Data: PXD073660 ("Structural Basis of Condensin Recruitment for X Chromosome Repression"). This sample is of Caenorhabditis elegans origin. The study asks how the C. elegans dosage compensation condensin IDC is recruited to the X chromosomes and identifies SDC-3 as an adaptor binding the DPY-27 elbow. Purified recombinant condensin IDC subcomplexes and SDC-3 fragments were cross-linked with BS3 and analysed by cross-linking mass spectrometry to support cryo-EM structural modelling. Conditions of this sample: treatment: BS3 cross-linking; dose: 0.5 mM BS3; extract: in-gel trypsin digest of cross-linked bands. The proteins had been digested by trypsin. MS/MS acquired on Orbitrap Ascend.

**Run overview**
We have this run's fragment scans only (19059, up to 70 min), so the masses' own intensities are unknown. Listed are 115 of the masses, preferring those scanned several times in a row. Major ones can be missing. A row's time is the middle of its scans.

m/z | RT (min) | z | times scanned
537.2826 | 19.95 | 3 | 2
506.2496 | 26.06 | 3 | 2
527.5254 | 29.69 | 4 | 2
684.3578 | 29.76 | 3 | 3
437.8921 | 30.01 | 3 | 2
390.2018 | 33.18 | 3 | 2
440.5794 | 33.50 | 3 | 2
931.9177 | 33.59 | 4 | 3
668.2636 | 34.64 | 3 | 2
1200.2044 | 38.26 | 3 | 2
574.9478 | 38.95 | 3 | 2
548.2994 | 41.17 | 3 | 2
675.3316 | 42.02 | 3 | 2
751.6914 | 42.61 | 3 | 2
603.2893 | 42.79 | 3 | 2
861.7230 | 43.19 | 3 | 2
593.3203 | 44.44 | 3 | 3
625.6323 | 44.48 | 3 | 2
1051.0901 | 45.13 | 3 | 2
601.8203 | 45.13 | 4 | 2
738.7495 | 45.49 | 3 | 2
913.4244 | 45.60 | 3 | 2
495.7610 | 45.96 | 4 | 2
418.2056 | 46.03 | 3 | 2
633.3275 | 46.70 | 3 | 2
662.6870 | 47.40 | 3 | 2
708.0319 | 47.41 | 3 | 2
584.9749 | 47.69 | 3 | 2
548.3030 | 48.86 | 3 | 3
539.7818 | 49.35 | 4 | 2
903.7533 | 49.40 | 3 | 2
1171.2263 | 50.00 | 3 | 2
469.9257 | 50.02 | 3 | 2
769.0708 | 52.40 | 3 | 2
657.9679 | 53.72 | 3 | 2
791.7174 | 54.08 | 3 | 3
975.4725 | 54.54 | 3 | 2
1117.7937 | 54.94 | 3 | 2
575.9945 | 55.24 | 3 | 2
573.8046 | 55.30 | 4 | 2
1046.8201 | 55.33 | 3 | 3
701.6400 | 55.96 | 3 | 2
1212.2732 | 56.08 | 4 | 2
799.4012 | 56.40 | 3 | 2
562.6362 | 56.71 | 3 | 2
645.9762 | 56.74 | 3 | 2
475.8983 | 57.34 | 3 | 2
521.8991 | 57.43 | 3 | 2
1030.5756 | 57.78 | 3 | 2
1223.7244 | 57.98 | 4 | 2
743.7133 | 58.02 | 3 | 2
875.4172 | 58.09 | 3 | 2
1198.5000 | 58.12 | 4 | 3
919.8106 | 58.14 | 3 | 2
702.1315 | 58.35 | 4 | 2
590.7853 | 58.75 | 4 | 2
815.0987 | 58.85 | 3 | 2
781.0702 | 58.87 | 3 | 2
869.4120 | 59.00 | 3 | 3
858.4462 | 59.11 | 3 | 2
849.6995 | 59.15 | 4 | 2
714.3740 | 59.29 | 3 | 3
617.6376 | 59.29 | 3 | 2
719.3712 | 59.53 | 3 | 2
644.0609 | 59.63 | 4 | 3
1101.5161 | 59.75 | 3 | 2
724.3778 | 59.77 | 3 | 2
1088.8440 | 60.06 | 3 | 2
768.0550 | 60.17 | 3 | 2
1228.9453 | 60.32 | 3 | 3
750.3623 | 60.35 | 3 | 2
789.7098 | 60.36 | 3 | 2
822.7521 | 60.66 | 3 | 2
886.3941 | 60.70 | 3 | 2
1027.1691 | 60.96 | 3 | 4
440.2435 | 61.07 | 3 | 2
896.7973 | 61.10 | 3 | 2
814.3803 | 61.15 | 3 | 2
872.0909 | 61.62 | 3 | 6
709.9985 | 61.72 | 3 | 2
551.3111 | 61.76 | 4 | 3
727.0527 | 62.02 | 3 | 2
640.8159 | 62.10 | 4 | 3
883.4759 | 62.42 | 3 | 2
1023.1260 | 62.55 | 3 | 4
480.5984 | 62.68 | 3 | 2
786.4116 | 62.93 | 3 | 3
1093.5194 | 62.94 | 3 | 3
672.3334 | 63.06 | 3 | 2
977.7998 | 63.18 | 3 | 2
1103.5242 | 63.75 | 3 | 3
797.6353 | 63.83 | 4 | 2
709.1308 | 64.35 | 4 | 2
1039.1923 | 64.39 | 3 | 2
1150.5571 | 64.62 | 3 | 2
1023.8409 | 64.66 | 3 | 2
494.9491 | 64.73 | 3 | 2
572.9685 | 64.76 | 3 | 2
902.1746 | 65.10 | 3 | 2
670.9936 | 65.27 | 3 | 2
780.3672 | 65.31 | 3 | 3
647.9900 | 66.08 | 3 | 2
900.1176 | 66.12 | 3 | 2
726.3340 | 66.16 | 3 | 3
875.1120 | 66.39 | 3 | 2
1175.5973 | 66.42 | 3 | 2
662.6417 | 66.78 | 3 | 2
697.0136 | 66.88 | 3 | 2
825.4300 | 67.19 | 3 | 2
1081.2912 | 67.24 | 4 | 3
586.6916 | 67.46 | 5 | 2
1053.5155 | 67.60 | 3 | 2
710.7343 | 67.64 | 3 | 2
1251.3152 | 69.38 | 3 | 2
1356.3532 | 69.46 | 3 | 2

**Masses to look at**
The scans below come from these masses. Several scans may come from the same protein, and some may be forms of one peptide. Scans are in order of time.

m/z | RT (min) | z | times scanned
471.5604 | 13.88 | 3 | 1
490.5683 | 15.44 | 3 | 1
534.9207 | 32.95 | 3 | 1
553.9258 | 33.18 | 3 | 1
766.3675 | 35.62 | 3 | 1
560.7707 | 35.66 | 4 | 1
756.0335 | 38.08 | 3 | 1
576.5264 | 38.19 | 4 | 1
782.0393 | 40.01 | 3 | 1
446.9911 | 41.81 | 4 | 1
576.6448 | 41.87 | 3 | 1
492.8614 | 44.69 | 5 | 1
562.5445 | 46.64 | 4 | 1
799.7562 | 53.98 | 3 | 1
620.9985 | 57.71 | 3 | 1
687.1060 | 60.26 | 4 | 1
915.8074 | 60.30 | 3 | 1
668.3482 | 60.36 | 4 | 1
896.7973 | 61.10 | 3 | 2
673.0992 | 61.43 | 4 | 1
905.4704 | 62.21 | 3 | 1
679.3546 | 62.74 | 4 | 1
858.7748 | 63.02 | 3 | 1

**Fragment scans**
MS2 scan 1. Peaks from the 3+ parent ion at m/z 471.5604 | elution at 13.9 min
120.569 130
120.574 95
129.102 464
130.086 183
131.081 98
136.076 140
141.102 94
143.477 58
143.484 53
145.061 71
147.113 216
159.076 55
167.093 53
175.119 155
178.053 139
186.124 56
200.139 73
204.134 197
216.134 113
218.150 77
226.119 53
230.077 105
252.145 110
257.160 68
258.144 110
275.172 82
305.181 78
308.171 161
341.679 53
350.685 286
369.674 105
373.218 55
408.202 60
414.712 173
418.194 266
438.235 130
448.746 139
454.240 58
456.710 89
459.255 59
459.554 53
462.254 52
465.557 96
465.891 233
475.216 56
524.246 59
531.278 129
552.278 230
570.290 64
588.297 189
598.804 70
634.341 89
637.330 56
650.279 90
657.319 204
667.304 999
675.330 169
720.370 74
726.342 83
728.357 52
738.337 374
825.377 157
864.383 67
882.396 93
Rank 1: SKSDIGSADNYQK
Probability: 99%
Fragment assignments:
129.102 → y1-H2O
130.086 → y1-NH3
131.081 → int(SA-CO)
136.076 → Imm-Y
145.061 → int(GS)
147.113 → y1
159.076 → int(SA)
216.134 → b2
230.077 → int(DN)
257.160 → y2-H2O
258.144 → y2-NH3
275.172 → y2
369.674 → y6++
418.194 → b4
438.235 → y3
465.557 → precursor-H2O+++
531.278 → b5
552.278 → y4
570.290 → b6-H2O
588.297 → b6
650.279 → y5-NH3
657.319 → b7-H2O
667.304 → y5
675.330 → b7
728.357 → b8-H2O
738.337 → y6
825.377 → y7
864.383 → y8-H2O
882.396 → y8

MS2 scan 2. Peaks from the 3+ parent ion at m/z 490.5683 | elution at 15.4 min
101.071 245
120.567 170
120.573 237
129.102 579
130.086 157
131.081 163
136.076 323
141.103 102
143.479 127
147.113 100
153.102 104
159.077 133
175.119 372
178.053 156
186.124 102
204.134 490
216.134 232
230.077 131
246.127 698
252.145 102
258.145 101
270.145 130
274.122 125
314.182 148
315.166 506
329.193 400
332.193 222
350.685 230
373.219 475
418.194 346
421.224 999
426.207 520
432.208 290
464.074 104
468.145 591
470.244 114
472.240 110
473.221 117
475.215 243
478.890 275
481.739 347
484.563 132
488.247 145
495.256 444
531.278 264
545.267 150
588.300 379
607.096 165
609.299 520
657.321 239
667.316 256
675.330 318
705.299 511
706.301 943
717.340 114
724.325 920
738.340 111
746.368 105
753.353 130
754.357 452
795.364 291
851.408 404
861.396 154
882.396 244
Rank 1: unidentified

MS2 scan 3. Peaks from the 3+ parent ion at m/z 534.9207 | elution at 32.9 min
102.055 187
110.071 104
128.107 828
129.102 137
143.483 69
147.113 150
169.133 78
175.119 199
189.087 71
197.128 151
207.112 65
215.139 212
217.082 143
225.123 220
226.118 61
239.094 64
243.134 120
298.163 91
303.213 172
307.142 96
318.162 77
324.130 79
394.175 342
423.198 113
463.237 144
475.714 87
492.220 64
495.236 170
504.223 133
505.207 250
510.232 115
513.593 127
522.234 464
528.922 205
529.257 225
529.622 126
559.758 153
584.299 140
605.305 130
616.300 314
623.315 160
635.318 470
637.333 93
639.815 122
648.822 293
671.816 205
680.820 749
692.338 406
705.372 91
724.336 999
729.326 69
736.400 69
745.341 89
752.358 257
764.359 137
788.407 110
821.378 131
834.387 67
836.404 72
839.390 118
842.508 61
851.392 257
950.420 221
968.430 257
Rank 1: GEHVSIESEIQSC[Carbamidomethyl]K
Probability: 99%
Fragment assignments:
102.055 → Imm-E
110.071 → Imm-H
129.102 → y1-H2O
147.113 → y1
307.142 → y2
318.162 → y5++
324.130 → b3
394.175 → y3
423.198 → b4
475.714 → b9-H2O++
492.220 → b5-H2O
504.223 → y4-H2O
505.207 → y4-NH3
510.232 → b5
522.234 → y4
605.305 → b6-H2O
623.315 → b6
635.318 → y5
752.358 → b7
764.359 → y6
821.378 → b8-H2O
839.390 → b8
851.392 → y7
950.420 → b9-H2O
968.430 → b9

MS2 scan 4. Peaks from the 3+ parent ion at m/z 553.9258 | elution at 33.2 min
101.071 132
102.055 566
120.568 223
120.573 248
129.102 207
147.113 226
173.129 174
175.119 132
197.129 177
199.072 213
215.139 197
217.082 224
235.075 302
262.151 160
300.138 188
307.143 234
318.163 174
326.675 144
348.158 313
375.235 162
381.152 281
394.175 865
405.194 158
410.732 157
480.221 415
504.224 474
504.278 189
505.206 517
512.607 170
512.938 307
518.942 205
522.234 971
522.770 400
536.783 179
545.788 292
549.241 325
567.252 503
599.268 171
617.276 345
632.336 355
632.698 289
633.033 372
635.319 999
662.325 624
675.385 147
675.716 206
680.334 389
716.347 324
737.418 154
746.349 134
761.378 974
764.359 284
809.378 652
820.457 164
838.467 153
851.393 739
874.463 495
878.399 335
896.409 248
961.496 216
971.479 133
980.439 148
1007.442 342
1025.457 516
Rank 1: GEH[Carbamidomethyl]VSIESEIQSC[Carbamidomethyl]K
Probability: 45%
Runners-up: GE[Carbamidomethyl]HVSIESEIQSC[Carbamidomethyl]K, 15%; [Carbamidomethyl]-GEHVSIESEIQSC[Carbamidomethyl]K, 5%
Same sequence; the site is what is uncertain.
Fragment assignments, assuming the first:
101.071 → Imm-Q
102.055 → Imm-E
129.102 → y1-H2O
147.113 → y1
199.072 → int(ES-H2O)
217.082 → int(ES)
307.143 → y2
318.163 → y5++
381.152 → b3
394.175 → y3
405.194 → b7++
480.221 → b4
504.224 → y4-H2O
505.206 → y4-NH3
522.234 → y4
549.241 → b5-H2O
567.252 → b5
635.319 → y5
662.325 → b6-H2O
680.334 → b6
746.349 → y6-H2O
764.359 → y6
809.378 → b7
851.393 → y7
878.399 → b8-H2O
896.409 → b8
980.439 → y8
1007.442 → b9-H2O
1025.457 → b9

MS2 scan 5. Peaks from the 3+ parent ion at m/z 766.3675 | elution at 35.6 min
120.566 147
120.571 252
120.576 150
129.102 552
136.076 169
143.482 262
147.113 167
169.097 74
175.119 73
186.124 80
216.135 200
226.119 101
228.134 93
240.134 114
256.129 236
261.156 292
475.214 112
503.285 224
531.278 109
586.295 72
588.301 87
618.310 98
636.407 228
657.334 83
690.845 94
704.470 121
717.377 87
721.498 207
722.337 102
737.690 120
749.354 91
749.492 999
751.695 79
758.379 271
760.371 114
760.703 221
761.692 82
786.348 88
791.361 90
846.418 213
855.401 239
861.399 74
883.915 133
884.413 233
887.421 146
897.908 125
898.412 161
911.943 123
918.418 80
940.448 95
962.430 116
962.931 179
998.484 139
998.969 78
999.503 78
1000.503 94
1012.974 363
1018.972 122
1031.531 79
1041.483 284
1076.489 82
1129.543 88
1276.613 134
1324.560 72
Compared with scan 1, this peptide measures about 884.42 Da heavier. Shared peaks include that scan's b2, b5, b6 and y1.
Rank 1: SKSDIGSADNYQK[Carbamidomethyl]EVDEINK
Probability: 65%
Fragment assignments:
129.102 → y1-H2O
136.076 → Imm-Y
147.113 → y1
216.135 → b2
261.156 → y2
503.285 → y4
531.278 → b5
588.301 → b6
618.310 → y5
717.377 → y6
760.371 → precursor-H2O+++
760.703 → precursor-NH3+++
846.418 → y7
855.401 → y14++
861.399 → b9
883.915 → y15++
884.413 → y15++ 13C
897.908 → b16++
898.412 → b16++ 13C
940.448 → y16++
962.430 → b17++
962.931 → b17++ 13C
1018.972 → b18++
1031.531 → y8
1041.483 → y18++

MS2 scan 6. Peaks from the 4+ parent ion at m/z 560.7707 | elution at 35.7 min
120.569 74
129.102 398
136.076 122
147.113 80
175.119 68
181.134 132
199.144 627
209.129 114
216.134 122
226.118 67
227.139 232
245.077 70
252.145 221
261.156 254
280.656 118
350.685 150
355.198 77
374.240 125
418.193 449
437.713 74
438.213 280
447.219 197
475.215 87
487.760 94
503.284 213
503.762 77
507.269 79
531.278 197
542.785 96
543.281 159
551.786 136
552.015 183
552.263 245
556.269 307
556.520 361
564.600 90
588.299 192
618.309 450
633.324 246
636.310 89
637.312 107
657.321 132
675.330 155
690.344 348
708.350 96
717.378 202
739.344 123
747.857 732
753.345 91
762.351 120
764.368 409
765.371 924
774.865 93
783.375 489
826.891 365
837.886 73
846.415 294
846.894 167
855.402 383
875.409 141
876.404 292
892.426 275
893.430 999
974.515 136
Compared with scan 1, this peptide measures about 827.39 Da heavier. Shared peaks include that scan's b2, b4, b5, b6, b7 and y1. Shifted by that mass, divided by the ion's charge: that scan's y6++ to 783.375 (y13++ here).
Rank 1: SKSDIGSADNYQKEVDEINK
Probability: 99%
Fragment assignments:
129.102 → y1-H2O
136.076 → Imm-Y
147.113 → y1
216.134 → b2
245.077 → int(DE)
252.145 → y4++
261.156 → y2
374.240 → y3
418.193 → b4
487.760 → y8++
503.284 → y4
531.278 → b5
542.785 → y9-H2O++
543.281 → y9-NH3++
551.786 → y9++
556.269 → precursor-H2O++++
556.520 → precursor-NH3++++
588.299 → b6
618.309 → y5
633.324 → y10++
657.321 → b7-H2O
675.330 → b7
690.344 → y11++
717.378 → y6
739.344 → y12-NH3++
747.857 → y12++
753.345 → b14-H2O++
762.351 → b14++
774.865 → y13-NH3++
783.375 → y13++
826.891 → y14++
846.415 → y7
846.894 → y15-NH3++
855.402 → y15++
974.515 → y8

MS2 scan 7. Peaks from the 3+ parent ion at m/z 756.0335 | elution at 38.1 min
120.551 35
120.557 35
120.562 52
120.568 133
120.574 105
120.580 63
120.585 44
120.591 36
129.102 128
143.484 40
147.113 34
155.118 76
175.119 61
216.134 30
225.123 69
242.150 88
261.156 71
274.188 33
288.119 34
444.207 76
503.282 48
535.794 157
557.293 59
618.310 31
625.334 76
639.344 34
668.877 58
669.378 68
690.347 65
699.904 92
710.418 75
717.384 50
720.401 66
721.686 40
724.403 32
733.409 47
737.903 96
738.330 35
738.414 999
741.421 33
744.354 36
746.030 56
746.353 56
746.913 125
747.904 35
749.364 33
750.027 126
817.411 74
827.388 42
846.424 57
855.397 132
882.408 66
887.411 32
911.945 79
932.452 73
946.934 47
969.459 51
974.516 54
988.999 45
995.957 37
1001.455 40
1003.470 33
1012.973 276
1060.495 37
Compared with scan 6, this peptide measures about 26.02 Da heavier. Shared peaks include that scan's y2, y4, y5, y6, y7, y8, y11++ and y15++. Shifted by that mass: that scan's b4 to 444.207, b5 to 557.293.
Rank 1: [Delta:H(2)C(2)]-SKSDIGSADNYQKEVDEINK
Probability: 65%
Fragment assignments:
129.102 → y1-H2O
147.113 → y1
225.123 → b2-NH3
242.150 → b2
261.156 → y2
444.207 → b4
503.282 → y4
557.293 → b5
618.310 → y5
690.347 → y11++
717.384 → y6
750.027 → precursor-H2O+++
846.424 → y7
855.397 → y15++
882.408 → b16++
887.411 → b9
911.945 → y16++
946.934 → b17++
969.459 → y17++
974.516 → y8
1001.455 → b10
1003.470 → b18++
1012.973 → y18++
1060.495 → b19++

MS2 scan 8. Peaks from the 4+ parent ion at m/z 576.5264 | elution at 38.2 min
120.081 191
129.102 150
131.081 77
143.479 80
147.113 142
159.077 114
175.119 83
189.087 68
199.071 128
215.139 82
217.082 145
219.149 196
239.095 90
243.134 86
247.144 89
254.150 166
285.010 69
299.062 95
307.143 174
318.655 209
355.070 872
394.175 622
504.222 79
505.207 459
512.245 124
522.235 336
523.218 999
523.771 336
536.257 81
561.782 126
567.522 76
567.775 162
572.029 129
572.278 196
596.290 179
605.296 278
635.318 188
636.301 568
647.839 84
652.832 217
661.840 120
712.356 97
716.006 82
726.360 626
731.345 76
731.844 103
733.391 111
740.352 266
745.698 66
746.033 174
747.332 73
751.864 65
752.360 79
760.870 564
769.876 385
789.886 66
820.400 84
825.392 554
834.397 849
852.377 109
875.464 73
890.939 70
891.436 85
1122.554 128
Against scan 3, the neutral mass is about 700.34 Da heavier. Shared peaks include scan 3's y1, y2 and y3.
Rank 1: GTIANDKGEHVSIESEIQ[Deamidated]SC[Carbamidomethyl]K
Probability: 90%
Fragment assignments:
129.102 → y1-H2O
131.081 → a2
147.113 → y1
159.077 → b2
189.087 → int(ES-CO)
199.071 → int(ES-H2O)
215.139 → int(TI)
217.082 → int(ES)
243.134 → int(IE)
254.150 → b3-H2O
307.143 → y2
318.655 → y5++
394.175 → y3
505.207 → y4-H2O
512.245 → b10++
523.218 → y4
561.782 → b11++
596.290 → b12-H2O++
605.296 → b12++
636.301 → y5
652.832 → b13-H2O++
661.840 → b13++
726.360 → b14++
740.352 → b8-NH3
747.332 → y6-H2O
760.870 → b15-H2O++
769.876 → b15++
825.392 → b16-H2O++
834.397 → b16++
852.377 → y7
890.939 → b17++
891.436 → b17++ 13C
1122.554 → b11

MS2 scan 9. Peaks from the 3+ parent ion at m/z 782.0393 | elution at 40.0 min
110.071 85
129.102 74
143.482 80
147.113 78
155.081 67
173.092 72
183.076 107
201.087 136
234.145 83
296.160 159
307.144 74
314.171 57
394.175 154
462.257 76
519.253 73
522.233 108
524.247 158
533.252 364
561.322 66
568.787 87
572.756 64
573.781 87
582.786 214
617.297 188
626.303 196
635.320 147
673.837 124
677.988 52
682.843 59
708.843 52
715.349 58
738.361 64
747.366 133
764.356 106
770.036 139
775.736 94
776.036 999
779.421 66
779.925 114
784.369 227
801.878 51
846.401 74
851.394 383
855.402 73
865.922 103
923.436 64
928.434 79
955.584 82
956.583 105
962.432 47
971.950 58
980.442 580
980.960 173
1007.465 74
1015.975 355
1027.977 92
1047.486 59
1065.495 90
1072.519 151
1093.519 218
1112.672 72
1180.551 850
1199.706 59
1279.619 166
Against scan 8, this peptide measures about 41.02 Da heavier. The peaks in common include that scan's y1, y2 and y3.
Rank 1: [Acetyl]-GTIANDKGEHVSIESEIQSC[Carbamidomethyl]K
Probability: 55%
Fragment assignments:
110.071 → Imm-H
129.102 → y1-H2O
147.113 → y1
173.092 → a2
183.076 → b2-H2O
201.087 → b2
296.160 → b3-H2O
307.144 → y2
314.171 → b3
394.175 → y3
522.233 → y4
524.247 → b10-H2O++
533.252 → b10++
573.781 → b11-H2O++
582.786 → b11++
626.303 → b12++
635.320 → y5
673.837 → b13-H2O++
682.843 → b13++
708.843 → y12++
715.349 → y19+++
738.361 → b14-H2O++
747.366 → b14++
764.356 → y6
776.036 → precursor-H2O+++
801.878 → y14++
846.401 → b16-H2O++
851.394 → y7
855.402 → b16++
865.922 → y15++
923.436 → y16++
928.434 → b9
962.432 → y8-H2O
971.950 → y17-NH3++
980.442 → y8
1007.465 → y18-NH3++
1015.975 → y18++
1047.486 → b10-H2O
1065.495 → b10
1072.519 → y19++
1093.519 → y9
1180.551 → y10
1279.619 → y11

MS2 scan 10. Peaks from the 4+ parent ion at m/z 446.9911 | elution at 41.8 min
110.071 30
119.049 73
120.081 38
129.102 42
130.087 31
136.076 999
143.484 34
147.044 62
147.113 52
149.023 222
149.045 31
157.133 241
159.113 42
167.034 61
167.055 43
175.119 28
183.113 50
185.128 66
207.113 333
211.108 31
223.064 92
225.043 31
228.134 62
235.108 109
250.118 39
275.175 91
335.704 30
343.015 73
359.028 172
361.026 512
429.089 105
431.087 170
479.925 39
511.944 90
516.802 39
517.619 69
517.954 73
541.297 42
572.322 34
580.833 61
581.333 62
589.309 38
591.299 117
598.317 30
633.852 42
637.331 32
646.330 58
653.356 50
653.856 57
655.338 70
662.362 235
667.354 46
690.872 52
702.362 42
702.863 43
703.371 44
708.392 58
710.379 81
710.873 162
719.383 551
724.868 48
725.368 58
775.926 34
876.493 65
Rank 1: YALNYQRPPLH[Carbamidomethyl]IDK
Probability: 50%
Runners-up: YALNYQRPPLHID[Carbamidomethyl]K, 20%
Same sequence; the site is what is uncertain.
Fragment assignments, assuming the first:
110.071 → Imm-H
129.102 → y1-H2O
130.087 → y1-NH3
136.076 → Imm-Y
147.113 → y1
157.133 → int(AL-CO)
185.128 → int(AL)
207.113 → a2
228.134 → y5+++
235.108 → b2
479.925 → y11+++
516.802 → y8++
517.619 → y12+++
517.954 → y12+++ 13C
541.297 → y13+++
572.322 → y9-NH3++
580.833 → y9++
581.333 → y9++ 13C
653.356 → y10-H2O++
653.856 → y10-H2O++ 13C
662.362 → y10++
710.379 → y11-H2O++
710.873 → y11-NH3++
719.383 → y11++
775.926 → y12++
876.493 → y7

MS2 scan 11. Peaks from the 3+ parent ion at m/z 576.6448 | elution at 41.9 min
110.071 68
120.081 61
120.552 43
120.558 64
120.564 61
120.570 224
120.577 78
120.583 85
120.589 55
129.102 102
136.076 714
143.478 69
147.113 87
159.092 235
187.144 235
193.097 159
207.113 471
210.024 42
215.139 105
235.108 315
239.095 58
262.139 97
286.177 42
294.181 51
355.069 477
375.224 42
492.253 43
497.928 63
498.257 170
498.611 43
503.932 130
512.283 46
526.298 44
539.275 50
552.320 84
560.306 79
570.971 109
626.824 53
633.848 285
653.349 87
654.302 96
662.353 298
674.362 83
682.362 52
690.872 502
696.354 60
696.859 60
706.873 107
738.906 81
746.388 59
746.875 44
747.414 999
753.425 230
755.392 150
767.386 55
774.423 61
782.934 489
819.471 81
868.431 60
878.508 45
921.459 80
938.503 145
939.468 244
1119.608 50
Rank 1: YALNYQRPPLHIDK
Probability: 99%
Fragment assignments:
110.071 → Imm-H
129.102 → y1-H2O
136.076 → Imm-Y
147.113 → y1
207.113 → a2
235.108 → b2
262.139 → y2
375.224 → y3
498.611 → y12+++
512.283 → y4
552.320 → y9++
570.971 → precursor-NH3+++
633.848 → y10++
682.362 → y11-NH3++
690.872 → y11++
738.906 → y12-NH3++
747.414 → y12++
774.423 → y13-NH3++
782.934 → y13++
819.471 → y7

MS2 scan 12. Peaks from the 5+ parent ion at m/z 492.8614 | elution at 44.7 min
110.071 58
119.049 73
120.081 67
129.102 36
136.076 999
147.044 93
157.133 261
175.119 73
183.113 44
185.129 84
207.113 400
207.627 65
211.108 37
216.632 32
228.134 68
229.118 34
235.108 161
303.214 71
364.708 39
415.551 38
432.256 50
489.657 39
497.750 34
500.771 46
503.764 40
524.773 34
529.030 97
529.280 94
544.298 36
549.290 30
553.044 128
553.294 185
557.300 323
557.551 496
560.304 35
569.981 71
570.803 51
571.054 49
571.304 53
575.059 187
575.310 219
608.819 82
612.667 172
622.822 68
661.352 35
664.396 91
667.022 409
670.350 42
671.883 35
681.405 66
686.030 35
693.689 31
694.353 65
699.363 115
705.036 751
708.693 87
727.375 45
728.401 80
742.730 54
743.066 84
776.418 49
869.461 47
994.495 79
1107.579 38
Compared with scan 11, the neutral mass is about 732.36 Da heavier. Recurring here: scan 11's b2. Shifted by that mass, divided by the ion's charge: that scan's y2 to 994.495 (y7 here), y3 to 1107.579 (y8 here), y12+++ to 742.730 (y17+++ here).
Rank 1: YALNYQRPPLHIDK[Carbamidomethyl]FDEKR
Probability: 50%
Runners-up: YALNYQRPPLHID[Carbamidomethyl]KFDEKR, 20%
Same sequence; the site is what is uncertain.
Fragment assignments, assuming the first:
110.071 → Imm-H
120.081 → Imm-F
136.076 → Imm-Y
157.133 → int(AL-CO)
175.119 → y1
185.129 → int(AL)
207.113 → a2
207.627 → y3-H2O++
216.632 → y3++
228.134 → int(LN)
229.118 → int(ID)
235.108 → b2
303.214 → y2
415.551 → y9+++
432.256 → y3
497.750 → y7++
503.764 → b8++
569.981 → y13+++
612.667 → y14+++
622.822 → y9++
667.022 → y15+++
694.353 → y5
705.036 → y16+++
742.730 → y17+++
743.066 → y17+++ 13C
776.418 → y12++
994.495 → y7
1107.579 → y8

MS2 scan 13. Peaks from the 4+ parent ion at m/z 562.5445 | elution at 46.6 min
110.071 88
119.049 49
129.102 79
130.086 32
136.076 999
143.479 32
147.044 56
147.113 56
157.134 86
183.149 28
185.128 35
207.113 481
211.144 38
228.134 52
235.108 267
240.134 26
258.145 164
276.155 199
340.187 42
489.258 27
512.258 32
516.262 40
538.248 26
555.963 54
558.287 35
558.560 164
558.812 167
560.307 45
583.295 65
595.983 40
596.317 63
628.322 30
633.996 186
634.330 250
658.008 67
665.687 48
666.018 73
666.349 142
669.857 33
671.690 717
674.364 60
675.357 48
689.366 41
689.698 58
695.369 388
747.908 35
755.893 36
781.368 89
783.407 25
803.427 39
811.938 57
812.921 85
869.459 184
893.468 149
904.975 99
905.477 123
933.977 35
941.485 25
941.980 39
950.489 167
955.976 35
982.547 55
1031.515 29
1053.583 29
Relative to scan 11, this peptide measures about 519.24 Da heavier. The peaks in common include scan 11's b2 and y1. Moved by the same mass, divided by the ion's charge: scan 11's y2 to 781.368 (y6 here), y4 to 1031.515 (y8 here), y9++ to 811.938 (y13++ here), y10++ to 893.468 (y14++ here), y11++ to 950.489 (y15++ here).
Rank 1: YALNYQRPPLHIDKFDEK
Probability: 99%
Fragment assignments:
110.071 → Imm-H
129.102 → y1-H2O
130.086 → y1-NH3
136.076 → Imm-Y
147.113 → y1
157.134 → int(AL-CO)
183.149 → int(PL-CO)
185.128 → int(AL)
207.113 → a2
211.144 → int(PL)
228.134 → int(LN)
235.108 → b2
258.145 → y2-H2O
276.155 → y2
516.262 → y8++
538.248 → y4
558.287 → precursor-NH3++++
595.983 → y14+++
596.317 → y14+++ 13C
633.996 → y15+++
634.330 → y15+++ 13C
658.008 → b16+++
666.349 → y5
669.857 → y11++
671.690 → y16+++
695.369 → y17+++
747.908 → y12++
781.368 → y6
803.427 → y13-NH3++
811.938 → y13++
893.468 → y14++
941.485 → y15-H2O++
941.980 → y15-NH3++
950.489 → y15++
1031.515 → y8

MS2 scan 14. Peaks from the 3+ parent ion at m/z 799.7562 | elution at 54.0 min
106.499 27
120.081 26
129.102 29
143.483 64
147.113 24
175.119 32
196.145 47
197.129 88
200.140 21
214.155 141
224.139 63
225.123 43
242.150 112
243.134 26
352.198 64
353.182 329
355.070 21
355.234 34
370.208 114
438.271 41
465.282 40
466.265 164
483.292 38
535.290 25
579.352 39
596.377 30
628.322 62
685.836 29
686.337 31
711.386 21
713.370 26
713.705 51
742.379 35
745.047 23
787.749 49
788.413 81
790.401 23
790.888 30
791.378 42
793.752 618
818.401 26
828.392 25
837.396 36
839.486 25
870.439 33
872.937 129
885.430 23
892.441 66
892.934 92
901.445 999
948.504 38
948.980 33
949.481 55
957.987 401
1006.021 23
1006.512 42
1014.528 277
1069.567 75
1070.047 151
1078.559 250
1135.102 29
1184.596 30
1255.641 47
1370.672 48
Rank 1: QLQLLGFNIDADTEKREHAAK
Probability: 99%
Fragment assignments:
120.081 → Imm-F
129.102 → y1-H2O
147.113 → y1
200.140 → y2-H2O
214.155 → a2
224.139 → b2-H2O
225.123 → b2-NH3
242.150 → b2
352.198 → b3-H2O
353.182 → b3-NH3
355.234 → int(LQL)
370.208 → b3
465.282 → b4-H2O
466.265 → b4-NH3
483.292 → b4
535.290 → y9++
579.352 → b5-NH3
596.377 → b5
628.322 → y11++
685.836 → y12++
686.337 → y12++ 13C
711.386 → y6
742.379 → y13++
790.401 → y14-H2O++
790.888 → y14-NH3++
793.752 → precursor-H2O+++
839.486 → y7
872.937 → y15++
892.441 → y16-H2O++
892.934 → y16-NH3++
901.445 → y16++
948.980 → y17-H2O++
949.481 → y17-NH3++
957.987 → y17++
1006.021 → y18-NH3++
1014.528 → y18++
1069.567 → y9
1070.047 → y19-NH3++
1078.559 → y19++
1135.102 → y20++
1184.596 → y10
1255.641 → y11
1370.672 → y12

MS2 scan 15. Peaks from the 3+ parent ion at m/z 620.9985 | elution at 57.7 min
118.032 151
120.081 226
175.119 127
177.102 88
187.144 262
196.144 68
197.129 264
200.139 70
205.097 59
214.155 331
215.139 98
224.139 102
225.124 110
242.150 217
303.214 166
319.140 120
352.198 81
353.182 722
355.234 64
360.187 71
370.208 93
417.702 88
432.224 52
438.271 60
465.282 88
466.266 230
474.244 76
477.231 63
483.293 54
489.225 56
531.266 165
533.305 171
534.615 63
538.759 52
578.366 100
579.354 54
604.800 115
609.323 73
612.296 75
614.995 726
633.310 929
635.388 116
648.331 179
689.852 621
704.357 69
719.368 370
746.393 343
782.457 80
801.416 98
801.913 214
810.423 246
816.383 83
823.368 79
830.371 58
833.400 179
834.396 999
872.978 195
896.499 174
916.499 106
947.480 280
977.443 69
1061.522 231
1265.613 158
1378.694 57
Against scan 14, this peptide measures about 536.27 Da lighter. Recurring here: scan 14's b2, b3 and b4. Moved by the same mass: that scan's y6 to 175.119 (y1 here), y7 to 303.214 (y2 here), y9 to 533.305 (y4 here), y10 to 648.331 (y5 here), y11 to 719.368 (y6 here).
Rank 1: QLQLLGFNIDADTEKR
Probability: 99%
Fragment assignments:
120.081 → Imm-F
175.119 → y1
177.102 → int(GF-CO)
205.097 → int(GF)
214.155 → a2
224.139 → b2-H2O
225.124 → b2-NH3
242.150 → b2
303.214 → y2
319.140 → int(GFN)
352.198 → b3-H2O
353.182 → b3-NH3
355.234 → int(LQL)
360.187 → y6++
370.208 → b3
417.702 → y7++
432.224 → int(LGFN)
465.282 → b4-H2O
466.266 → b4-NH3
474.244 → y8++
483.293 → b4
531.266 → y9++
533.305 → y4
578.366 → b5-H2O
579.354 → b5-NH3
604.800 → y10++
614.995 → precursor-H2O+++
633.310 → y11++
635.388 → b6-H2O
648.331 → y5
689.852 → y12++
719.368 → y6
746.393 → y13++
782.457 → b7-H2O
801.416 → y14-H2O++
801.913 → y14-NH3++
810.423 → y14++
816.383 → y7-H2O
834.396 → y7
896.499 → b8-H2O
947.480 → y8
1061.522 → y9
1265.613 → y11
1378.694 → y12

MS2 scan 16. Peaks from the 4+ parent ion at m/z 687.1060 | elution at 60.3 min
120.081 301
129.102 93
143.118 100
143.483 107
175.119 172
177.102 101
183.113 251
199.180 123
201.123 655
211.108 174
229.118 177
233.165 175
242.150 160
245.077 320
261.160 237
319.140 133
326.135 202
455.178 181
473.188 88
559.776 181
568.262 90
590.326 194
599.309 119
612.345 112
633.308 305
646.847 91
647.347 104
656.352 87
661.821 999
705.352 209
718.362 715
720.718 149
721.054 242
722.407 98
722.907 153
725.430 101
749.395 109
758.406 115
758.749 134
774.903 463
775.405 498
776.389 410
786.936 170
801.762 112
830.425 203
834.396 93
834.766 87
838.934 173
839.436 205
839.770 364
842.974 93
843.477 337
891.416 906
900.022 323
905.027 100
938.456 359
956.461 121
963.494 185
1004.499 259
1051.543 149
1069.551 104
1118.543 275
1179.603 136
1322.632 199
Rank 1: EVDEINKQLQLLGFNIDADTEK[Carbamidomethyl]R
Probability: 50%
Runners-up: EVDEINKQLQLLGFNIDADTE[Carbamidomethyl]KR, 20%
Same sequence; the site is what is uncertain.
Fragment assignments, assuming the first:
120.081 → Imm-F
175.119 → y1
201.123 → a2
211.108 → b2-H2O
229.118 → b2
242.150 → int(QL)
245.077 → int(DE)
319.140 → int(GFN)
326.135 → b3-H2O
455.178 → b4-H2O
473.188 → b4
559.776 → y9++
568.262 → b5-H2O
590.326 → y4
599.309 → b10++
633.308 → y10++
646.847 → b11-H2O++
647.347 → b11-H2O++ 13C
661.821 → y11++
705.352 → y5
718.362 → y12++
720.718 → y18+++
721.054 → y18+++ 13C
758.406 → y19+++
774.903 → y13++
775.405 → y13++ 13C
776.389 → y6
830.425 → y14-NH3++
838.934 → y14++
839.436 → y14++ 13C
839.770 → y21+++
891.416 → y7
938.456 → b8-H2O
956.461 → b8
1004.499 → y8
1051.543 → b9-H2O
1069.551 → b9
1118.543 → y9
1179.603 → b10-H2O
1322.632 → y11

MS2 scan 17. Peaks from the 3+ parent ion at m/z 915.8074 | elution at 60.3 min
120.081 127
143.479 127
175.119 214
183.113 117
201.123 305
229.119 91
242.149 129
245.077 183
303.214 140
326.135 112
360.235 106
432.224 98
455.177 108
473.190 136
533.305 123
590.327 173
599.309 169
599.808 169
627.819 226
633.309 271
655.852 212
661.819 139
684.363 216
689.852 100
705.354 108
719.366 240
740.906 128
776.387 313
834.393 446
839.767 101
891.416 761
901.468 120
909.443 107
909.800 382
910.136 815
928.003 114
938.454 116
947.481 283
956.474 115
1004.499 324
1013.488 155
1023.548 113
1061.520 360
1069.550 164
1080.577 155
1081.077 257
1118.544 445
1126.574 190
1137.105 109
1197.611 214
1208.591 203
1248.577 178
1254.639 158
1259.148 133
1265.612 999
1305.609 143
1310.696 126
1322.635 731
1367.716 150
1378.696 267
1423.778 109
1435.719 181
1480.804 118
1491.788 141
Rank 1: EVDEINKQLQLLGFNIDADTEK[Carbamidomethyl]R
Probability: 45%
Runners-up: EVDEINKQLQLLGFNIDAD[Carbamidomethyl]TEKR, 15%; EVDEINKQLQLLGFNIDADTE[Carbamidomethyl]KR, 10%
Same sequence; the site is what is uncertain.
Fragment assignments, assuming the first:
120.081 → Imm-F
175.119 → y1
201.123 → a2
229.119 → b2
242.149 → int(QL)
245.077 → int(DE)
326.135 → b3-H2O
360.235 → y2
432.224 → int(LGFN)
455.177 → b4-H2O
473.190 → b4
590.327 → y4
599.309 → b10++
599.808 → b10++ 13C
633.309 → y10++
655.852 → b11++
661.819 → y11++
705.354 → y5
740.906 → b13++
776.387 → y6
839.767 → y21+++
891.416 → y7
909.800 → precursor-H2O+++
910.136 → precursor-NH3+++
928.003 → b16++
938.454 → b8-H2O
956.474 → b8
1004.499 → y8
1023.548 → y17++
1069.550 → b9
1080.577 → y18++
1081.077 → y18++ 13C
1118.544 → y9
1137.105 → y19++
1197.611 → b10
1248.577 → y10-NH3
1259.148 → y21++
1265.612 → y10
1305.609 → y11-NH3
1310.696 → b11
1322.635 → y11
1423.778 → b12
1435.719 → y12
1480.804 → b13

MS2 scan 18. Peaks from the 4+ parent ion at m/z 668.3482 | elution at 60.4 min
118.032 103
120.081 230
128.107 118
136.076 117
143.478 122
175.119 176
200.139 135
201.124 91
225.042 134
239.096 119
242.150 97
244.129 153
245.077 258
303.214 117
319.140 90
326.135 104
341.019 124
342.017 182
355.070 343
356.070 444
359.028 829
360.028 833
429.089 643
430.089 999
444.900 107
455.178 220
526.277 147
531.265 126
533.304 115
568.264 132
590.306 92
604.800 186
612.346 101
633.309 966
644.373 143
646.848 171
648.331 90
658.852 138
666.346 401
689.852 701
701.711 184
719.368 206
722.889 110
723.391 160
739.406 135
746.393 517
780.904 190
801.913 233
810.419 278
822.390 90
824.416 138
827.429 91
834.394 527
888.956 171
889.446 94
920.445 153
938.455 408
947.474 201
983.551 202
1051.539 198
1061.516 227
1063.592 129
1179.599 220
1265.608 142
Rank 1: EVD[Dehydrated]EINKQLQLLGFNIDADTEKR
Probability: 30%
Runners-up: EVDE[Dehydrated]INKQLQLLGFNIDADTEKR, 30%; E[Dehydrated]VDEINKQLQLLGFNIDADTEKR, 25%
Same sequence; the site is what is uncertain.
Fragment assignments, assuming the first:
120.081 → Imm-F
175.119 → y1
201.124 → a2
242.150 → int(QL)
303.214 → y2
319.140 → int(GFN)
326.135 → b3
455.178 → b4
526.277 → b9++
531.265 → y9++
533.304 → y4
568.264 → b5
590.306 → b10++
604.800 → y10++
633.309 → y11++
646.848 → b11++
648.331 → y5
689.852 → y12++
701.711 → y18+++
719.368 → y6
722.889 → b13-H2O++
723.391 → b13-NH3++
739.406 → y19+++
746.393 → y13++
801.913 → y14-NH3++
810.419 → y14++
834.394 → y7
920.445 → b8-H2O
938.455 → b8
947.474 → y8
1051.539 → b9
1061.516 → y9
1179.599 → b10
1265.608 → y11

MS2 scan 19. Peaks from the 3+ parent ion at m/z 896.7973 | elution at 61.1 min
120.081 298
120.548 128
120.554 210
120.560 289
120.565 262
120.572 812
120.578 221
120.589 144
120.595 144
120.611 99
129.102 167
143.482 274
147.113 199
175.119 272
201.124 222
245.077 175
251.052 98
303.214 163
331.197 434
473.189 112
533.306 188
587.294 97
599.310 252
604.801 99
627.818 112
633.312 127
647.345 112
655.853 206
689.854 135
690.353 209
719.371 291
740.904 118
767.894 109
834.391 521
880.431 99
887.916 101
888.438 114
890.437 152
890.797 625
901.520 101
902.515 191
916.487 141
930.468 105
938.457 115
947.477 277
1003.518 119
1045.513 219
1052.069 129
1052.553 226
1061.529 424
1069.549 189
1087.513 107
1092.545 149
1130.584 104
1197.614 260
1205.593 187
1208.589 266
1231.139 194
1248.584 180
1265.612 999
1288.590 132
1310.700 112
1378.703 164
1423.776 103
Relative to scan 15, the neutral mass is about 827.40 Da heavier. The peaks in common include that scan's y7, y8, y9, y10++, y11, y11++, y12 and y12++. Moved by the same mass: that scan's b2 to 1069.549 (b9 here), b3 to 1197.614 (b10 here), b4 to 1310.700 (b11 here).
Rank 1: EVDEINKQLQLLGFNIDADTEKR
Probability: 99%
Fragment assignments:
120.081 → Imm-F
175.119 → y1
201.124 → a2
245.077 → int(DE)
303.214 → y2
473.189 → b4
533.306 → y4
599.310 → b10++
604.801 → y10++
633.312 → y11++
647.345 → b11-NH3++
655.853 → b11++
689.854 → y12++
690.353 → y12++ 13C
719.371 → y6
740.904 → b13++
834.391 → y7
890.797 → precursor-H2O+++
930.468 → y8-NH3
938.457 → b8-H2O
947.477 → y8
1052.069 → y18++
1061.529 → y9
1069.549 → b9
1197.614 → b10
1208.589 → y10
1248.584 → y11-NH3
1265.612 → y11
1310.700 → b11
1378.703 → y12
1423.776 → b12

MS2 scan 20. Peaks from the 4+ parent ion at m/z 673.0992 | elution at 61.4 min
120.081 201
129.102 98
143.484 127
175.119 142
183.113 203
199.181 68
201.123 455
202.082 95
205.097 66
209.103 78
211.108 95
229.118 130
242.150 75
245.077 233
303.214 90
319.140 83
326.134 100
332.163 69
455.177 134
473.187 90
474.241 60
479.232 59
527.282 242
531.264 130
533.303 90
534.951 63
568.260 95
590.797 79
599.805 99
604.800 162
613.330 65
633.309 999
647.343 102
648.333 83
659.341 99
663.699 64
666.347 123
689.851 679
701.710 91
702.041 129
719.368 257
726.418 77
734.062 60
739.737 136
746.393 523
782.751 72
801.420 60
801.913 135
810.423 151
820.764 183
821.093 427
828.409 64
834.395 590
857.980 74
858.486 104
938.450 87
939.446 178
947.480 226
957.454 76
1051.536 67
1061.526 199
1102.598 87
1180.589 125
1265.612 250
Relative to scan 19, this peptide measures about 1.00 Da heavier. The peaks in common include that scan's y6, y7, y8, y9, y10++, y11, y11++ and y12++. Moved by the same mass, divided by the ion's charge: scan 19's b10++ to 599.805.
Rank 1: EVDEINKQ[Deamidated]LQLLGFNIDADTEKR
Probability: 65%
Runners-up: EVDEIN[Deamidated]KQLQLLGFNIDADTEKR, 25%
Same sequence; the site is what is uncertain.
Fragment assignments, assuming the first:
120.081 → Imm-F
175.119 → y1
201.123 → a2
205.097 → int(GF)
211.108 → b2-H2O
229.118 → b2
242.150 → int(LQ)
245.077 → int(DE)
303.214 → y2
319.140 → int(GFN)
326.134 → b3-H2O
455.177 → b4-H2O
473.187 → b4
474.241 → y8++
479.232 → b8++
531.264 → y9++
533.303 → y4
568.260 → b5-H2O
590.797 → b10-H2O++
599.805 → b10++
604.800 → y10++
633.309 → y11++
647.343 → b11-H2O++
648.333 → y5
689.851 → y12++
702.041 → y18+++
719.368 → y6
739.737 → y19+++
746.393 → y13++
782.751 → y20+++
801.420 → y14-H2O++
801.913 → y14-NH3++
810.423 → y14++
821.093 → y21+++
828.409 → b7
834.395 → y7
939.446 → b8-H2O
947.480 → y8
957.454 → b8
1061.526 → y9
1180.589 → b10-H2O
1265.612 → y11

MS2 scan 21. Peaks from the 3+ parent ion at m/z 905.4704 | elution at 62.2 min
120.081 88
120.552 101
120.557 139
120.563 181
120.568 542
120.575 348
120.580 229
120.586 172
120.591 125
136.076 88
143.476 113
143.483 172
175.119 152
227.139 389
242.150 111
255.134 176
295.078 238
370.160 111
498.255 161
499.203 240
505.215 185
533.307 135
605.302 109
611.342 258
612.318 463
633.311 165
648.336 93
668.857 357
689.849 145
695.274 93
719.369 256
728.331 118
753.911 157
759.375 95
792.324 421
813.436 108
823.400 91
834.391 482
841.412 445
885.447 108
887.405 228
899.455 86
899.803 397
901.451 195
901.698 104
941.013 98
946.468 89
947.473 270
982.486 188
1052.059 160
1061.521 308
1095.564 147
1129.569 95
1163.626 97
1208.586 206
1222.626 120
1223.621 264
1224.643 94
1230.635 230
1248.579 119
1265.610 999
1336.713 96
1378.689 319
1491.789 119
Compared with scan 19, this peptide measures about 26.02 Da heavier. Shared peaks include scan 19's y8, y9, y10, y11, y11++, y12, y12++ and y18++. Shifted by that mass, divided by the ion's charge: that scan's b4 to 499.203, b9 to 1095.564, b10 to 1223.621, b10++ to 612.318, b11 to 1336.713.
Rank 1: [Delta:H(2)C(2)]-EVDEINKQLQLLGFNIDADTEKR
Probability: 85%
Fragment assignments:
120.081 → Imm-F
175.119 → y1
227.139 → a2
242.150 → int(QL)
255.134 → b2
370.160 → b3
499.203 → b4
533.307 → y4
612.318 → b10++
633.311 → y11++
648.336 → y5
668.857 → b11++
689.849 → y12++
719.369 → y6
753.911 → b13++
834.391 → y7
899.455 → precursor-H2O+++
899.803 → precursor-NH3+++
941.013 → b16++
947.473 → y8
982.486 → b8
1052.059 → y18++
1061.521 → y9
1095.564 → b9
1208.586 → y10
1223.621 → b10
1230.635 → y21++
1248.579 → y11-NH3
1265.610 → y11
1336.713 → b11
1378.689 → y12
1491.789 → y13

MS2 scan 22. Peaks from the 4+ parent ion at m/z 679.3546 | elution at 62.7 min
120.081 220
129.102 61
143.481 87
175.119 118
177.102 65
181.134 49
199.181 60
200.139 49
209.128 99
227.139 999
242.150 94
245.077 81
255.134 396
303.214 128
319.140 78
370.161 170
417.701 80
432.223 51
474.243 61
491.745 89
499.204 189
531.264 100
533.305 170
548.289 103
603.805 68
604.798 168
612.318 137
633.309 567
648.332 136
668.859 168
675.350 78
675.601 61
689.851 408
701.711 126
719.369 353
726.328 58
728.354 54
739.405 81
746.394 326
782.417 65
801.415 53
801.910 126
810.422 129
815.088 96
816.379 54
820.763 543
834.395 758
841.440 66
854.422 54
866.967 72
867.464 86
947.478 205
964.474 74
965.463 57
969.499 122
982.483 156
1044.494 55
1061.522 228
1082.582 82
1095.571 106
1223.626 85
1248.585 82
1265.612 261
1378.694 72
The same neutral mass as scan 21, in a different charge state. Recurring here: that scan's y6, y7, y8, y9, y11, y11++, y12 and y12++.
Rank 1: [Delta:H(2)C(2)]-EVDEINKQLQLLGFNIDADTEKR
Probability: 85%
Fragment assignments:
120.081 → Imm-F
175.119 → y1
227.139 → a2
242.150 → int(QL)
245.077 → int(DE)
255.134 → b2
303.214 → y2
319.140 → int(GFN)
370.161 → b3
417.701 → y7++
432.223 → int(LGFN)
474.243 → y8++
491.745 → b8++
499.204 → b4
531.264 → y9++
533.305 → y4
548.289 → b9++
603.805 → b10-NH3++
604.798 → y10++
612.318 → b10++
633.309 → y11++
648.332 → y5
668.859 → b11++
689.851 → y12++
701.711 → y18+++
719.369 → y6
726.328 → b6
739.405 → y19+++
746.394 → y13++
782.417 → y20+++
801.415 → y14-H2O++
801.910 → y14-NH3++
810.422 → y14++
816.379 → y7-H2O
820.763 → y21+++
834.395 → y7
854.422 → b7
866.967 → y15++
867.464 → y15++ 13C
947.478 → y8
964.474 → b8-H2O
965.463 → b8-NH3
982.483 → b8
1044.494 → y9-NH3
1061.522 → y9
1095.571 → b9
1223.626 → b10
1248.585 → y11-NH3
1265.612 → y11
1378.694 → y12

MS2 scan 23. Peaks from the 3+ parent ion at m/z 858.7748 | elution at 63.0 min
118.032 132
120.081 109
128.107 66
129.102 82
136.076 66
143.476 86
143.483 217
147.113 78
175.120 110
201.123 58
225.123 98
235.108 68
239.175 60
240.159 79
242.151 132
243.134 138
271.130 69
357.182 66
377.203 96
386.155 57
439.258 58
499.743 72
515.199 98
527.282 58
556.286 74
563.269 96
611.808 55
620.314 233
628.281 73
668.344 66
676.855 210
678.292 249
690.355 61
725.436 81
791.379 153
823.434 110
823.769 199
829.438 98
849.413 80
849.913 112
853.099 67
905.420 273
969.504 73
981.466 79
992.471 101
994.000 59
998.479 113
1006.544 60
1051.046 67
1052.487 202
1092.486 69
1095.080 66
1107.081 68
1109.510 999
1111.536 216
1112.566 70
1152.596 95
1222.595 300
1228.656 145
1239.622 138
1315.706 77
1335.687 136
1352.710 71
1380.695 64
Rank 1: [Acetyl]-EVDEINKQLQLLGFNIDADTEK
Probability: 85%
Fragment assignments:
120.081 → Imm-F
129.102 → y1-H2O
147.113 → y1
242.151 → int(QL)
243.134 → a2
271.130 → b2
377.203 → y3
386.155 → b3
499.743 → b8++
515.199 → b4
556.286 → b9++
563.269 → y5
611.808 → y11++
620.314 → b10++
628.281 → b5
668.344 → y12++
676.855 → b11++
678.292 → y6
791.379 → y7
853.099 → precursor-NH3+++
905.420 → y8
998.479 → b8
1052.487 → y9
1092.486 → y10-NH3
1095.080 → y19++
1109.510 → y10
1152.596 → y20++
1222.595 → y11
1239.622 → b10
1335.687 → y12
1352.710 → b11

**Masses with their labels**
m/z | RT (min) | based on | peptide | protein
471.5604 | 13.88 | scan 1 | SKSDIGSADNYQK | mix-1
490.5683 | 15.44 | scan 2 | unassigned | -
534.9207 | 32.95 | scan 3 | GEHVSIESEIQSC[Carbamidomethyl]K | mix-1
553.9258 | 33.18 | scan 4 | GEH[Carbamidomethyl]VSIESEIQSC[Carbamidomethyl]K (only a guess) | mix-1, if the peptide is right
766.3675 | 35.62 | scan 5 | SKSDIGSADNYQK[Carbamidomethyl]EVDEINK (uncertain) | mix-1, if the peptide is right
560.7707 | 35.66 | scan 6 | SKSDIGSADNYQKEVDEINK | mix-1
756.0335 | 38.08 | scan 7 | [Delta:H(2)C(2)]-SKSDIGSADNYQKEVDEINK (uncertain) | mix-1, if the peptide is right
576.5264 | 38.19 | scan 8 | GTIANDKGEHVSIESEIQ[Deamidated]SC[Carbamidomethyl]K | mix-1
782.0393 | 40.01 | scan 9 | [Acetyl]-GTIANDKGEHVSIESEIQSC[Carbamidomethyl]K (uncertain) | mix-1, if the peptide is right
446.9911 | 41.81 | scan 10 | YALNYQRPPLH[Carbamidomethyl]IDK (uncertain) | mix-1, if the peptide is right
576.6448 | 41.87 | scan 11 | YALNYQRPPLHIDK | mix-1
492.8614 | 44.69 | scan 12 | YALNYQRPPLHIDK[Carbamidomethyl]FDEKR (uncertain) | mix-1, if the peptide is right
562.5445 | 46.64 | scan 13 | YALNYQRPPLHIDKFDEK | mix-1
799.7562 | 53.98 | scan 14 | QLQLLGFNIDADTEKREHAAK | mix-1
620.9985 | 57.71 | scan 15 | QLQLLGFNIDADTEKR | mix-1
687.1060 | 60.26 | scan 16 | EVDEINKQLQLLGFNIDADTEK[Carbamidomethyl]R (uncertain) | mix-1, if the peptide is right
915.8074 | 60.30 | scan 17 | EVDEINKQLQLLGFNIDADTEK[Carbamidomethyl]R (only a guess) | mix-1, if the peptide is right
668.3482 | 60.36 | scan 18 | EVD[Dehydrated]EINKQLQLLGFNIDADTEKR (only a guess) | mix-1, if the peptide is right
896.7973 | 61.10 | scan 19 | EVDEINKQLQLLGFNIDADTEKR | mix-1
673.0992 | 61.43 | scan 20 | EVDEINKQ[Deamidated]LQLLGFNIDADTEKR (site uncertain) | mix-1
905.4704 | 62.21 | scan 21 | [Delta:H(2)C(2)]-EVDEINKQLQLLGFNIDADTEKR | mix-1
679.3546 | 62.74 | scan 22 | [Delta:H(2)C(2)]-EVDEINKQLQLLGFNIDADTEKR | mix-1
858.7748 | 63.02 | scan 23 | [Acetyl]-EVDEINKQLQLLGFNIDADTEK | mix-1

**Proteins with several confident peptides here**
- Scans 1, 3, 6, 8, 11, 13, 14, 15, 19, 20, 21, 22 and 23: 10 peptides of Mitotic chromosome and X-chromosome-associated protein mix-1 (mix-1, Q09591). These scans cover residues 385-405, 443-483 and 507-524 of its 1244 residues. Scans 4, 5, 7, 9, 10, 12, 16, 17 and 18 may belong here too.